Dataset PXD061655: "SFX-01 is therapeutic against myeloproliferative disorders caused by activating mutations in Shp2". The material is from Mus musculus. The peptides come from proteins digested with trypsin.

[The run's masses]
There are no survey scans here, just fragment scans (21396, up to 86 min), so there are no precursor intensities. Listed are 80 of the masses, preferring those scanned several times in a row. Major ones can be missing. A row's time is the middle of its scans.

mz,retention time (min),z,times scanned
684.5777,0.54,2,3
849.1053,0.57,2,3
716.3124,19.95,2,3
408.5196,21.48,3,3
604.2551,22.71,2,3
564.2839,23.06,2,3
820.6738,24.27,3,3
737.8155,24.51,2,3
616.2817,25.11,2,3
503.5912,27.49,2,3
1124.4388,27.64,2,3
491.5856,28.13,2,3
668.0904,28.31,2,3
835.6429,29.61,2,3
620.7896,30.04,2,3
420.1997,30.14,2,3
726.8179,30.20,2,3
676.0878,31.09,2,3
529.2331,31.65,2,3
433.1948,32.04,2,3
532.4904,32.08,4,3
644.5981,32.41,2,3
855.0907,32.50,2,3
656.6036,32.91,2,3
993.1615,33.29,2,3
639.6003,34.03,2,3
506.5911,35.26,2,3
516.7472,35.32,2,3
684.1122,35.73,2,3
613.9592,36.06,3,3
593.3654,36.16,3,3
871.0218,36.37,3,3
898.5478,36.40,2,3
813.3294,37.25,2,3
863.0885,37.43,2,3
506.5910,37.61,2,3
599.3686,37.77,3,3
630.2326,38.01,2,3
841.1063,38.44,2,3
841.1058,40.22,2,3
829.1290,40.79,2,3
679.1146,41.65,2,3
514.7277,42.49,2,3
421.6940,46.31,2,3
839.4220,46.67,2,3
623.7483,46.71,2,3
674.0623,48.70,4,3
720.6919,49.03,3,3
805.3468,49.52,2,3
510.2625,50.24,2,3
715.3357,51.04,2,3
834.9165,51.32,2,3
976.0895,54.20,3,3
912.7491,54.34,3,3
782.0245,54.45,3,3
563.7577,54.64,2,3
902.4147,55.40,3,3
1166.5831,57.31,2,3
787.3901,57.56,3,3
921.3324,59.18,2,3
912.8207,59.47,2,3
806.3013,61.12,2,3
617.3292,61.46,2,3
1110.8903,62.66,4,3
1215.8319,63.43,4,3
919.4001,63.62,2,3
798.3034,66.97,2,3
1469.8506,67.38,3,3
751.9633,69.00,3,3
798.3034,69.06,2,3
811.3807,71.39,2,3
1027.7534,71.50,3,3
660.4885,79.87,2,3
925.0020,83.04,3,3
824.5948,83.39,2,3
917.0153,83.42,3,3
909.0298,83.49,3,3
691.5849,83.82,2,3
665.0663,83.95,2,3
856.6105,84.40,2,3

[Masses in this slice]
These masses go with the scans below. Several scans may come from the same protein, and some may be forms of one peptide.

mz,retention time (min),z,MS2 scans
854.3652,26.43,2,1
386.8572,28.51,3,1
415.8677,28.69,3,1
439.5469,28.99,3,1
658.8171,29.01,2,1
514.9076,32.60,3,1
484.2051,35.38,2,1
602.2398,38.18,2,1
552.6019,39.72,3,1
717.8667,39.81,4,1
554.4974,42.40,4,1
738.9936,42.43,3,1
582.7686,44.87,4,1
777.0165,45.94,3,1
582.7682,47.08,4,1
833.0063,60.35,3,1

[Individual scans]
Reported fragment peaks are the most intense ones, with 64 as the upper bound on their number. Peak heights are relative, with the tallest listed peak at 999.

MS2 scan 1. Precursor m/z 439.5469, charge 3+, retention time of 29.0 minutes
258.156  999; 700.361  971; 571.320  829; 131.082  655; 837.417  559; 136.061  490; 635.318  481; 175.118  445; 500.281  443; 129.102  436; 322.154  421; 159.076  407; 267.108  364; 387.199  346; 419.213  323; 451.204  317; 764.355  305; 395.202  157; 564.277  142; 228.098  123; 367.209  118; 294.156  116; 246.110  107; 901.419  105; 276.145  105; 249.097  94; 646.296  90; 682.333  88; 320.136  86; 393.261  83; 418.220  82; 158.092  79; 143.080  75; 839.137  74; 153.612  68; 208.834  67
Candidates:
1) ASTGVHEALEM(ox)R (prob. 99%)
Identified fragments:
  131.082 a2
  158.092 y1-NH3
  159.076 b2
  175.118 y1
  228.098 STG-H2O internal
  246.110 STG internal
  258.156 y2-CH4SO
  294.156 GVH internal
  322.154 y2
  387.199 y3-CH4SO
  395.202 TGVH internal
  500.281 y4-CH4SO
  564.277 y4
  571.320 y5-CH4SO
  635.318 y5
  700.361 y6-CH4SO
  764.355 y6
  837.417 y7-CH4SO
  901.419 y7

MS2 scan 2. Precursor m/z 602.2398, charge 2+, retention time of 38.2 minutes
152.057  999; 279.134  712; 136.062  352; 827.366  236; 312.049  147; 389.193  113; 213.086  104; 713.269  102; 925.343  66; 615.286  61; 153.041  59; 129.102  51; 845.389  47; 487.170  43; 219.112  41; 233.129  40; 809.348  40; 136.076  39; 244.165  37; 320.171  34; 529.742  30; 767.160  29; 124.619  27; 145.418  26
Candidates:
1) YRS(ph)PEPDPY (prob. 99%)
Identified fragments:
  136.076 immonium Y
  213.086 PD internal
  279.134 y2
  320.171 b2
  389.193 b3-H3PO4
  487.170 b3
  615.286 b5-H3PO4
  713.269 b5
  827.366 b7-H3PO4
  925.343 b7

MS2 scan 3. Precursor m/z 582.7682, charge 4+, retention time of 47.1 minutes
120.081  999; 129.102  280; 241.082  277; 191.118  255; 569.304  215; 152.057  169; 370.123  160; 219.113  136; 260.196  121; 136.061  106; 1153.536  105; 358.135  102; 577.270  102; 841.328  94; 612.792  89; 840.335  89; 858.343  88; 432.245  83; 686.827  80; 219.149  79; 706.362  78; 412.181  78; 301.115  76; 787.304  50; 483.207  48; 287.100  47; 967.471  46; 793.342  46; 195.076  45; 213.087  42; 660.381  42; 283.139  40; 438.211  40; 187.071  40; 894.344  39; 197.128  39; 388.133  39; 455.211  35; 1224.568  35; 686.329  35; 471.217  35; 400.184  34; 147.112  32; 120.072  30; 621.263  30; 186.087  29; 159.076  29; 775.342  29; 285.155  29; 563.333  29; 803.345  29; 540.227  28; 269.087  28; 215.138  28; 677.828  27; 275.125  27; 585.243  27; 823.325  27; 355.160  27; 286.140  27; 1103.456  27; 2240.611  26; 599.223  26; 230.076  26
Candidates:
1) EEELGDNAVFAGENFHHGDKL (prob. 99%)
Identified fragments:
  120.081 immonium F
  159.076 GE-CO internal
  186.087 NA internal
  187.071 GE internal
  191.118 FA-CO internal
  219.113 FA internal
  230.076 DN internal
  241.082 b2-H2O
  260.196 y2
  275.125 HH internal
  285.155 y5^2+
  286.140 LGD internal
  287.100 GDN internal
  301.115 DNA internal
  358.135 GDNA internal
  370.123 b3-H2O
  388.133 b3
  400.184 LGDN internal
  432.245 y4
  438.211 HGDK internal
  483.207 b4-H2O
  540.227 b5-H2O
  569.304 y5
  577.270 y10^2+
  612.792 y11^2+
  686.329 y12^2+
  706.362 y6
  787.304 b7
  840.335 b8-H2O
  841.328 b8-NH3
  858.343 b8
  967.471 y8
  1153.536 y10
  1224.568 y11

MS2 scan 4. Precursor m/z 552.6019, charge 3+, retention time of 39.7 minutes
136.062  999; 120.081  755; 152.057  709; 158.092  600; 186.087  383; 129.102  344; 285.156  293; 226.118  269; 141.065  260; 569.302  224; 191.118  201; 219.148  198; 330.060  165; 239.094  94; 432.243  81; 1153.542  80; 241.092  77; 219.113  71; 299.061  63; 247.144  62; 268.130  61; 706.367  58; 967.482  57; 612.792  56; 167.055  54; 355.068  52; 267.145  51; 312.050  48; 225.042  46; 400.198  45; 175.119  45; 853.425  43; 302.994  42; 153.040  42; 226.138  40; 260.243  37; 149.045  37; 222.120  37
Against scan 3, this peptide measures about 672.26 Da lighter. Recurring here: scan 3's y4, y5, y6, y8 and y10. Shifted by that mass: scan 3's b8 to 186.087 (b2 here).
Candidates:
1) NAVFAGENFHHGDKL (prob. 99%)
Identified fragments:
  120.081 immonium F
  158.092 a2
  186.087 b2
  191.118 FA-CO internal
  219.113 FA internal
  219.148 VF-CO internal
  247.144 VF internal
  267.145 b3-H2O
  268.130 b3-NH3
  285.156 b3
  432.243 y4
  569.302 y5
  612.792 b11^2+
  706.367 y6
  853.425 y7
  967.482 y8
  1153.542 y10

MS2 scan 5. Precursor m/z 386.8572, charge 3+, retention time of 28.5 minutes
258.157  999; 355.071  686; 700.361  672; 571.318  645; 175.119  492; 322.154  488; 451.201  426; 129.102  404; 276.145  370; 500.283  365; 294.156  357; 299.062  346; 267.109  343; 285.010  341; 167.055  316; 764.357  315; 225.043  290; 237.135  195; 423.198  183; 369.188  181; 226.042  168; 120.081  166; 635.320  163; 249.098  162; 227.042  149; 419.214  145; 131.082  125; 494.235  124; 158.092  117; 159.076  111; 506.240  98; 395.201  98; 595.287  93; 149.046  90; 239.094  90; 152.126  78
Against scan 1, the neutral mass is about 158.07 Da lighter. Shared peaks include scan 1's y1, y2, y5 and y6.
Candidates:
1) TGVHEALEM(ox)R (prob. 99%)
Identified fragments:
  131.082 a2
  158.092 y1-NH3
  159.076 b2
  175.119 y1
  258.157 y2-CH4SO
  294.156 GVH internal
  322.154 y2
  395.201 b4
  419.214 b8^2+
  423.198 GVHE internal
  451.201 y3
  500.283 y4-CH4SO
  506.240 b5-H2O
  571.318 y5-CH4SO
  595.287 b6
  635.320 y5
  700.361 y6-CH4SO
  764.357 y6

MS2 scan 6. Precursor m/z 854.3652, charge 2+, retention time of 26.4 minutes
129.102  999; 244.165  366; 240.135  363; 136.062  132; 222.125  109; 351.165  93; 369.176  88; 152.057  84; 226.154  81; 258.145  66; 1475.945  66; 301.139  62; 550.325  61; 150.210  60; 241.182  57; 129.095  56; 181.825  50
Candidates:
1) KELMS(ph)PS(ph)PPAEHPK (prob. 60%)
Identified fragments:
  129.102 y1-H2O
  226.154 y2-H2O
  240.135 b2-H2O
  244.165 y2
  258.145 b2

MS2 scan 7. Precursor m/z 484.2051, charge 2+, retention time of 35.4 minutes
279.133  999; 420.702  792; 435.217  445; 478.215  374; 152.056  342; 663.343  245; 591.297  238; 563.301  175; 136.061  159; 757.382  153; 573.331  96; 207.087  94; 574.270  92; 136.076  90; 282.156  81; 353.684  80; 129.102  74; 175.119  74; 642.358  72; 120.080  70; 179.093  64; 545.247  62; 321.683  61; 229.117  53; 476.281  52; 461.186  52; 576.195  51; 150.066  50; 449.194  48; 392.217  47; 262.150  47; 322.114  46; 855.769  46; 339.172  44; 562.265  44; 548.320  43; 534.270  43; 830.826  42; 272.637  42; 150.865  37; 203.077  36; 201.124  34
Candidates:
1) S(ph)HDRIPY (prob. 99%)
Identified fragments:
  136.076 immonium Y
  207.087 b2-H3PO4
  279.133 y2
  322.114 b3-H3PO4
  392.217 y3
  435.217 precursor-H3PO4^2+
  478.215 b4-H3PO4
  548.320 y4
  576.195 b4
  591.297 b5-H3PO4
  663.343 y5

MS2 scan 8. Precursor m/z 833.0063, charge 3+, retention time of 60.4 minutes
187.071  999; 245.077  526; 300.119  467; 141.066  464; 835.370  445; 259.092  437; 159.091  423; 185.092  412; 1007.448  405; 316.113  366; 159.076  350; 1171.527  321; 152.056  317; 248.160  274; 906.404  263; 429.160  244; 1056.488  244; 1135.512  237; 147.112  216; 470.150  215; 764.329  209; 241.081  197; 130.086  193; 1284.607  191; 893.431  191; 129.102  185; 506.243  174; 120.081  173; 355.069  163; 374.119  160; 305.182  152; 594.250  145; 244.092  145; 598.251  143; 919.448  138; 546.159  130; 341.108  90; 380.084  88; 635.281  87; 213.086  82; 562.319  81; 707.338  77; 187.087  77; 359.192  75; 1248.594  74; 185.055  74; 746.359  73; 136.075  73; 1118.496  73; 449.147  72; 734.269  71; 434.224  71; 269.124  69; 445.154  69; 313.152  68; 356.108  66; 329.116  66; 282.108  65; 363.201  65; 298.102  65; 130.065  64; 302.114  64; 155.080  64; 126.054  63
Candidates:
1) (ac)-AADEEPDS(ph)PSGALQTAAEEEETK (prob. 80%)
2) (ac)-AADEEPDSPS(ph)GALQTAAEEEETK (prob. 20%)
The site of the modification is ambiguous.
Identified fragments (first sequence):
  129.102 y1-H2O
  130.086 y1-NH3
  147.112 y1
  185.092 b2
  248.160 y2
  282.108 b3-H2O
  298.102 ADE-H2O internal
  300.119 b3
  313.152 PSGA internal
  316.113 ADE internal
  356.108 DEE-H2O internal
  359.192 y3-H2O
  374.119 DEE internal
  380.084 PDS(ph) internal
  429.160 b4
  445.154 ADEE internal
  506.243 y4
  635.281 y5
  764.329 y6
  835.370 y7
  906.404 y8
  1007.448 y9
  1135.512 y10
  1248.594 y11

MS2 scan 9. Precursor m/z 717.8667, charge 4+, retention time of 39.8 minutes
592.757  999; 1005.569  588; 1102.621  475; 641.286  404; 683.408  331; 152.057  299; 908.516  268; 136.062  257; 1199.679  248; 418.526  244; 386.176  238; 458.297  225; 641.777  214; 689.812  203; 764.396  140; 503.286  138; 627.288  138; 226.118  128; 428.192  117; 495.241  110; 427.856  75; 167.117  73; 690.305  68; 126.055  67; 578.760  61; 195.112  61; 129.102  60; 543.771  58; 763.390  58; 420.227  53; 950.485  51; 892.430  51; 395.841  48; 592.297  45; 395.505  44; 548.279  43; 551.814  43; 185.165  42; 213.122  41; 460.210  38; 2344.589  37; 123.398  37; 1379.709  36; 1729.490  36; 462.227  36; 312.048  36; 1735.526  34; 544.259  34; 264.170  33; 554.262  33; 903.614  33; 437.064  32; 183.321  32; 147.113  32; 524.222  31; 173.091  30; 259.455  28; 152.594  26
Candidates:
1) VISHDRDS(ph)PPPPPPPPPPPQPQPTLK (prob. 75%)
2) VIS(ph)HDRDSPPPPPPPPPPPQPQPTLK (prob. 15%)
The site of the modification is ambiguous.
Identified fragments (first sequence):
  129.102 y1-H2O
  147.113 y1
  167.117 PP-CO internal
  185.165 a2
  195.112 PP internal
  226.118 PQ internal
  395.505 b10^3+
  395.841 b10^3+ 13C
  427.856 b11^3+
  428.192 b11^3+ 13C
  458.297 y4
  460.210 b12^3+
  495.241 b9-H3PO4^2+
  503.286 y9^2+
  524.222 HDRD internal
  543.771 b10-H3PO4^2+
  548.279 PPQPQ internal
  551.814 y10^2+
  592.297 b11-H3PO4^2+
  592.757 b10^2+
  641.286 b11^2+
  683.408 y6
  689.812 b12^2+
  892.430 b8-H3PO4
  908.516 y8
  1005.569 y9
  1102.621 y10
  1199.679 y11

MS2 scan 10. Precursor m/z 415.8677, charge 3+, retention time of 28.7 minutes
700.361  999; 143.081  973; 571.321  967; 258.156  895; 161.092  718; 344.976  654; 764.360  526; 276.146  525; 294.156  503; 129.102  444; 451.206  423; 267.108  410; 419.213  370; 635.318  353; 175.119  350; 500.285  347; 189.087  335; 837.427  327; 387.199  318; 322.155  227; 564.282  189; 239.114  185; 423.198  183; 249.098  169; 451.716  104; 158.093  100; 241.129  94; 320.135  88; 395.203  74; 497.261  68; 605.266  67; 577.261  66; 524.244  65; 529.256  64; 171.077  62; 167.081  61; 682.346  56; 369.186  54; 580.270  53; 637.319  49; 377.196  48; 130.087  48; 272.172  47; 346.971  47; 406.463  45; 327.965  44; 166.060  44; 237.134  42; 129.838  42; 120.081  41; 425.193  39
Against scan 1, the neutral mass is about 71.04 Da lighter. Recurring here: that scan's y1, y2, y4, y5 and y6.
Candidates:
1) STGVHEALEM(ox)R (prob. 99%)
Identified fragments:
  158.093 y1-NH3
  161.092 a2
  171.077 b2-H2O
  175.119 y1
  189.087 b2
  258.156 y2-CH4SO
  294.156 GVH internal
  322.155 y2
  387.199 y3-CH4SO
  395.203 TGVH internal
  423.198 GVHE internal
  497.261 y9-CH4SO^2+
  500.285 y4-CH4SO
  529.256 y9^2+
  564.282 y4
  571.321 y5-CH4SO
  635.318 y5
  700.361 y6-CH4SO
  764.360 y6
  837.427 y7-CH4SO

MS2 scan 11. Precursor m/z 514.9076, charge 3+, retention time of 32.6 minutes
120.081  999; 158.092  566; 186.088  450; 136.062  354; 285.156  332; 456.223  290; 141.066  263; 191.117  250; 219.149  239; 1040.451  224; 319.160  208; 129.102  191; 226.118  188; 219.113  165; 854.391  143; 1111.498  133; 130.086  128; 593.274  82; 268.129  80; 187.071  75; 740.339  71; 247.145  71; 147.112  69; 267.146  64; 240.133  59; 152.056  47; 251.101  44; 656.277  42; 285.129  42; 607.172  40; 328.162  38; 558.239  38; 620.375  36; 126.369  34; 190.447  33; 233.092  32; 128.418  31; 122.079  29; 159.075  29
Against scan 4, this peptide measures about 113.08 Da lighter. Recurring here: that scan's b2 and b3. Shifted by that mass: scan 4's y4 to 319.160 (y3 here), y5 to 456.223 (y4 here), y6 to 593.274 (y5 here), y7 to 740.339 (y6 here), y8 to 854.391 (y7 here).
Candidates:
1) NAVFAGENFHHGDK (prob. 99%)
Identified fragments:
  120.081 immonium F
  129.102 y1-H2O
  130.086 y1-NH3
  147.112 y1
  158.092 a2
  159.075 GE-CO internal
  186.088 b2
  187.071 GE internal
  191.117 FA-CO internal
  219.113 FA internal
  219.149 VF-CO internal
  247.145 VF internal
  267.146 b3-H2O
  268.129 b3-NH3
  285.156 b3
  319.160 y3
  456.223 y4
  593.274 y5
  740.339 y6
  854.391 y7
  1040.451 y9
  1111.498 y10

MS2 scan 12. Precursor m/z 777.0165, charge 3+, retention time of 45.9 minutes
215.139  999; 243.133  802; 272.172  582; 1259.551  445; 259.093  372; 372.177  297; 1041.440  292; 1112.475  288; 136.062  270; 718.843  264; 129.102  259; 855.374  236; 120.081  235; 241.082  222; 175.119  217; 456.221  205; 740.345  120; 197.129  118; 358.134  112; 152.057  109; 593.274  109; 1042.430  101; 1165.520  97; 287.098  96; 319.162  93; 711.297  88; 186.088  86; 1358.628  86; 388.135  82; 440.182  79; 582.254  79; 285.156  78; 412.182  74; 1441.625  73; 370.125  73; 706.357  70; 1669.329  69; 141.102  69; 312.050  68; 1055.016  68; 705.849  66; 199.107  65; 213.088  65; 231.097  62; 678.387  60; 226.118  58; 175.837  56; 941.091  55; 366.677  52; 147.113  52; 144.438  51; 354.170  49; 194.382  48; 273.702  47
Compared with scan 11, the neutral mass is about 786.33 Da heavier. The peaks in common include scan 11's y1, y3, y4, y5 and y6.
Candidates:
1) IEEELGDNAVFAGEN(deam)FHHGDK (prob. 99%)
Identified fragments:
  120.081 immonium F
  129.102 y1-H2O
  147.113 y1
  186.088 NA internal
  215.139 a2
  231.097 EE-CO internal
  241.082 EE-H2O internal
  243.133 b2
  259.093 EE internal
  285.156 NAV internal
  287.098 GDN internal
  319.162 y3
  354.170 b3-H2O
  358.134 GDNA internal
  370.125 EEE-H2O internal
  372.177 b3
  388.135 EEE internal
  456.221 y4
  593.274 y5
  740.345 y6
  855.374 y7
  1041.440 y9
  1112.475 y10
  1259.551 y11
  1358.628 y12

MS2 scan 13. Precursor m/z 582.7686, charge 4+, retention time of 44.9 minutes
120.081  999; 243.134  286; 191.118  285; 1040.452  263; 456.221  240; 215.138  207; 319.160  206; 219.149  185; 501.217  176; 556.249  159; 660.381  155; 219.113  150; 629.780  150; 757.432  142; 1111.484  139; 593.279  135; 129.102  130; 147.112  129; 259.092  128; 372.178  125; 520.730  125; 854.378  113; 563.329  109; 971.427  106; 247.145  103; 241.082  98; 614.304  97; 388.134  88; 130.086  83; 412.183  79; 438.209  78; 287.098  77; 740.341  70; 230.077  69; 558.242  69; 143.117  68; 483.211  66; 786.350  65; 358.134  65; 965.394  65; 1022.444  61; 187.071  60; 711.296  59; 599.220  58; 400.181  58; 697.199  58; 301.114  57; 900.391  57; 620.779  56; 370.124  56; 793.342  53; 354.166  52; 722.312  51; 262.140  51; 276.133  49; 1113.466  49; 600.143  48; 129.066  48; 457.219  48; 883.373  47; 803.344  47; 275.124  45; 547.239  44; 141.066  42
Compared with scan 12, this peptide measures about 0.98 Da lighter. Shared peaks include that scan's b2, b3, y1, y3, y4, y5 and y6. Shifted by that mass: that scan's y7 to 854.378, y9 to 1040.452, y10 to 1111.484.
Candidates:
1) IEEELGDNAVFAGENFHHGDK (prob. 99%)
Identified fragments:
  120.081 immonium F
  129.066 AG internal
  129.102 y1-H2O
  130.086 y1-NH3
  147.112 y1
  187.071 GE internal
  191.118 FA-CO internal
  215.138 a2
  219.113 FA internal
  219.149 VF-CO internal
  230.077 DN internal
  241.082 EE-H2O internal
  243.134 b2
  247.145 VF internal
  259.092 EE internal
  262.140 y2
  275.124 HH internal
  276.133 FAG internal
  287.098 GDN internal
  301.114 DNA internal
  319.160 y3
  354.166 b3-H2O
  358.134 GDNA internal
  370.124 EEE-H2O internal
  372.178 b3
  388.134 EEE internal
  400.181 LGDN internal
  438.209 y4-H2O
  456.221 y4
  483.211 b4-H2O
  501.217 b4
  520.730 y9^2+
  547.239 y10-H2O^2+
  556.249 y10^2+
  593.279 y5
  614.304 b5
  620.779 y11-H2O^2+
  629.780 y11^2+
  740.341 y6
  786.350 b7
  854.378 y7
  883.373 b8-NH3
  900.391 b8
  971.427 b9
  1022.444 y9-H2O
  1040.452 y9
  1111.484 y10

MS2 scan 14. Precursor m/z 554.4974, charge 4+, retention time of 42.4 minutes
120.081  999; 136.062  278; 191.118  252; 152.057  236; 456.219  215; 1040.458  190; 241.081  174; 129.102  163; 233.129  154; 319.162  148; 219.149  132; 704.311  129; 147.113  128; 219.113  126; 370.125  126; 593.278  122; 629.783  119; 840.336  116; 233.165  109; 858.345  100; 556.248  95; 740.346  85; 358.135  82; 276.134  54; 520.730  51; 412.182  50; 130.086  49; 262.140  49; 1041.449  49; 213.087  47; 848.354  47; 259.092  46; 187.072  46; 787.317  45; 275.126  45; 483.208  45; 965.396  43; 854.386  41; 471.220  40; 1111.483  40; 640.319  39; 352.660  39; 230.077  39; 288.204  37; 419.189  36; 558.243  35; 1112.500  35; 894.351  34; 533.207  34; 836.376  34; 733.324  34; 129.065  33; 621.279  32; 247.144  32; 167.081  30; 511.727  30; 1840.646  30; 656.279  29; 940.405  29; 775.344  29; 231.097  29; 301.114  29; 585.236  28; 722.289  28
Relative to scan 3, the neutral mass is about 113.08 Da lighter. Recurring here: that scan's b7 and b8. Shifted by that mass: that scan's y2 to 147.113 (y1 here), y4 to 319.162 (y3 here), y5 to 456.219 (y4 here), y6 to 593.278 (y5 here), y8 to 854.386 (y7 here).
Candidates:
1) EEELGDNAVFAGENFHHGDK (prob. 99%)
Identified fragments:
  120.081 immonium F
  129.065 AG internal
  129.102 y1-H2O
  130.086 y1-NH3
  147.113 y1
  187.072 GE internal
  191.118 FA-CO internal
  219.113 FA internal
  219.149 VF-CO internal
  230.077 DN internal
  231.097 a2
  241.081 b2-H2O
  247.144 VF internal
  259.092 b2
  262.140 y2
  275.126 HH internal
  276.134 FAG internal
  301.114 DNA internal
  319.162 y3
  358.135 GDNA internal
  370.125 b3-H2O
  419.189 y7-NH3^2+
  456.219 y4
  483.208 b4-H2O
  511.727 y9-H2O^2+
  520.730 y9^2+
  556.248 y10^2+
  558.243 b5
  593.278 y5
  629.783 y11^2+
  740.346 y6
  787.317 b7
  836.376 y7-H2O
  840.336 b8-H2O
  854.386 y7
  858.345 b8
  1040.458 y9
  1111.483 y10

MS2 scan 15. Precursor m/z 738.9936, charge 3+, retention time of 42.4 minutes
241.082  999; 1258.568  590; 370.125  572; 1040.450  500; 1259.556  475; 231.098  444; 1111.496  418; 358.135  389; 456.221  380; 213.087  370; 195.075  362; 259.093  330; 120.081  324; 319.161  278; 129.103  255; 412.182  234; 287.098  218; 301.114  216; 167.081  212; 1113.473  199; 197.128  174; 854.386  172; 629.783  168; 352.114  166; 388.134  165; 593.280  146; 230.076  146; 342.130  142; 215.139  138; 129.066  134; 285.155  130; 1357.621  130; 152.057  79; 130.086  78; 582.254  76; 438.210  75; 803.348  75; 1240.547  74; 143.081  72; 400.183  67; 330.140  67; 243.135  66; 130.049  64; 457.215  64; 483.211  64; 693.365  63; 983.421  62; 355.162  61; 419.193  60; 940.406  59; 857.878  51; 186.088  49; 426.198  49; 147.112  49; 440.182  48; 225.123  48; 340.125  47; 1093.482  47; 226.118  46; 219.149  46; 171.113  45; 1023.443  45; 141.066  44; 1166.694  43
The same neutral mass as scan 14, at another charge and at about the same time. Recurring here: that scan's y1, y3, y4, y5, y7, y9, y10 and y11^2+.
Candidates:
1) EEELGDNAVFAGENFHHGDK (prob. 99%)
Identified fragments:
  120.081 immonium F
  129.066 AG internal
  129.103 y1-H2O
  130.086 y1-NH3
  147.112 y1
  171.113 LG internal
  186.088 NA internal
  215.139 EL-CO internal
  225.123 EL-H2O internal
  230.076 DN internal
  231.098 a2
  241.082 b2-H2O
  243.135 EL internal
  259.093 b2
  285.155 NAV internal
  287.098 GDN internal
  301.114 DNA internal
  319.161 y3
  358.135 GDNA internal
  370.125 b3-H2O
  388.134 b3
  400.183 LGDN internal
  419.193 y7-NH3^2+
  438.210 y4-H2O
  456.221 y4
  483.211 b4-H2O
  593.280 y5
  629.783 y11^2+
  854.386 y7
  857.878 y16^2+
  940.406 b9-NH3
  983.421 y8
  1023.443 y9-NH3
  1040.450 y9
  1093.482 y10-H2O
  1111.496 y10
  1240.547 y11-H2O
  1258.568 y11
  1357.621 y12

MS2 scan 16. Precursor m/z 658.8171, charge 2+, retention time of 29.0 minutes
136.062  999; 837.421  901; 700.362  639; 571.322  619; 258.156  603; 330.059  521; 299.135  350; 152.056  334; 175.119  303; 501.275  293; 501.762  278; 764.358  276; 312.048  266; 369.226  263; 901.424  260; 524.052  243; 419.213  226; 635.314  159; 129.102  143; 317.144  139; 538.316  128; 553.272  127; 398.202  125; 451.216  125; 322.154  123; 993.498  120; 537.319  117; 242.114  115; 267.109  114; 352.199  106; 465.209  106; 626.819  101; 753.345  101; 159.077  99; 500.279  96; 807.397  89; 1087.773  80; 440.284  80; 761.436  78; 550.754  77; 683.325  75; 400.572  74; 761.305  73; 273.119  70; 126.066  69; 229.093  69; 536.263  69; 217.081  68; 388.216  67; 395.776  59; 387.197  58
Same neutral mass as scan 1, at another charge and at about the same time. Recurring here: scan 1's b2, y1, y2, y5, y6 and y7.
Candidates:
1) ASTGVHEALEM(ox)R (prob. 99%)
Identified fragments:
  159.077 b2
  175.119 y1
  242.114 b3-H2O
  258.156 y2-CH4SO
  299.135 b4-H2O
  317.144 b4
  322.154 y2
  387.197 y3-CH4SO
  398.202 b5-H2O
  419.213 y7-CH4SO^2+
  451.216 y7^2+
  500.279 y4-CH4SO
  553.272 b6
  571.322 y5-CH4SO
  626.819 precursor-CH4SO^2+
  635.314 y5
  700.362 y6-CH4SO
  753.345 b8
  764.358 y6
  837.421 y7-CH4SO
  901.424 y7

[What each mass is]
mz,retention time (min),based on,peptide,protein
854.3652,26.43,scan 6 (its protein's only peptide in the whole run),KELMS(ph)PS(ph)PPAEHPK (uncertain),"Proser2, if the peptide is right (rests on one peptide)"
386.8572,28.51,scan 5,TGVHEALEM(ox)R,"ENO1 of Saccharomyces cerevisiae, a contaminant"
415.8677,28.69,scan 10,STGVHEALEM(ox)R,"ENO1 of Saccharomyces cerevisiae, a contaminant"
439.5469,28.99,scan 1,ASTGVHEALEM(ox)R,"ENO1 of Saccharomyces cerevisiae, a contaminant"
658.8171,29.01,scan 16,ASTGVHEALEM(ox)R,"ENO1 of Saccharomyces cerevisiae, a contaminant"
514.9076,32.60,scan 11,NAVFAGENFHHGDK,"ENO1 of Saccharomyces cerevisiae, a contaminant"
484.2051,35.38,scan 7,S(ph)HDRIPY,Clk3
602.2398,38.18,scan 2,YRS(ph)PEPDPY,Clk3
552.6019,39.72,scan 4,NAVFAGENFHHGDKL,"ENO1 of Saccharomyces cerevisiae, a contaminant"
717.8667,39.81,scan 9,VISHDRDS(ph)PPPPPPPPPPPQPQPTLK (site uncertain),Virma
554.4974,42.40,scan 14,EEELGDNAVFAGENFHHGDK,"ENO1 of Saccharomyces cerevisiae, a contaminant"
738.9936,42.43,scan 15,EEELGDNAVFAGENFHHGDK,"ENO1 of Saccharomyces cerevisiae, a contaminant"
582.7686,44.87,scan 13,IEEELGDNAVFAGENFHHGDK,"ENO1 of Saccharomyces cerevisiae, a contaminant"
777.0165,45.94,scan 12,IEEELGDNAVFAGEN(deam)FHHGDK,"ENO1 of Saccharomyces cerevisiae, a contaminant"
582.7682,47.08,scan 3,EEELGDNAVFAGENFHHGDKL,"ENO1 of Saccharomyces cerevisiae, a contaminant"
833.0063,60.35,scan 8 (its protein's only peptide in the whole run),(ac)-AADEEPDS(ph)PSGALQTAAEEEETK (site uncertain),Ddx47 (rests on one peptide)

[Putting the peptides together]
- Scans 1, 3, 4, 5, 10, 11, 12, 13, 14, 15 and 16: 8 peptides of Enolase 1 (ENO1, P00924, Saccharomyces cerevisiae), a common contaminant. These scans cover residues 39-50 and 416-437 of its 437 residues.
- Scans 2 and 7: 2 peptides of Dual specificity protein kinase CLK3 (Clk3, O35492). These scans cover residues 7-15 and 51-57 of its 490 residues.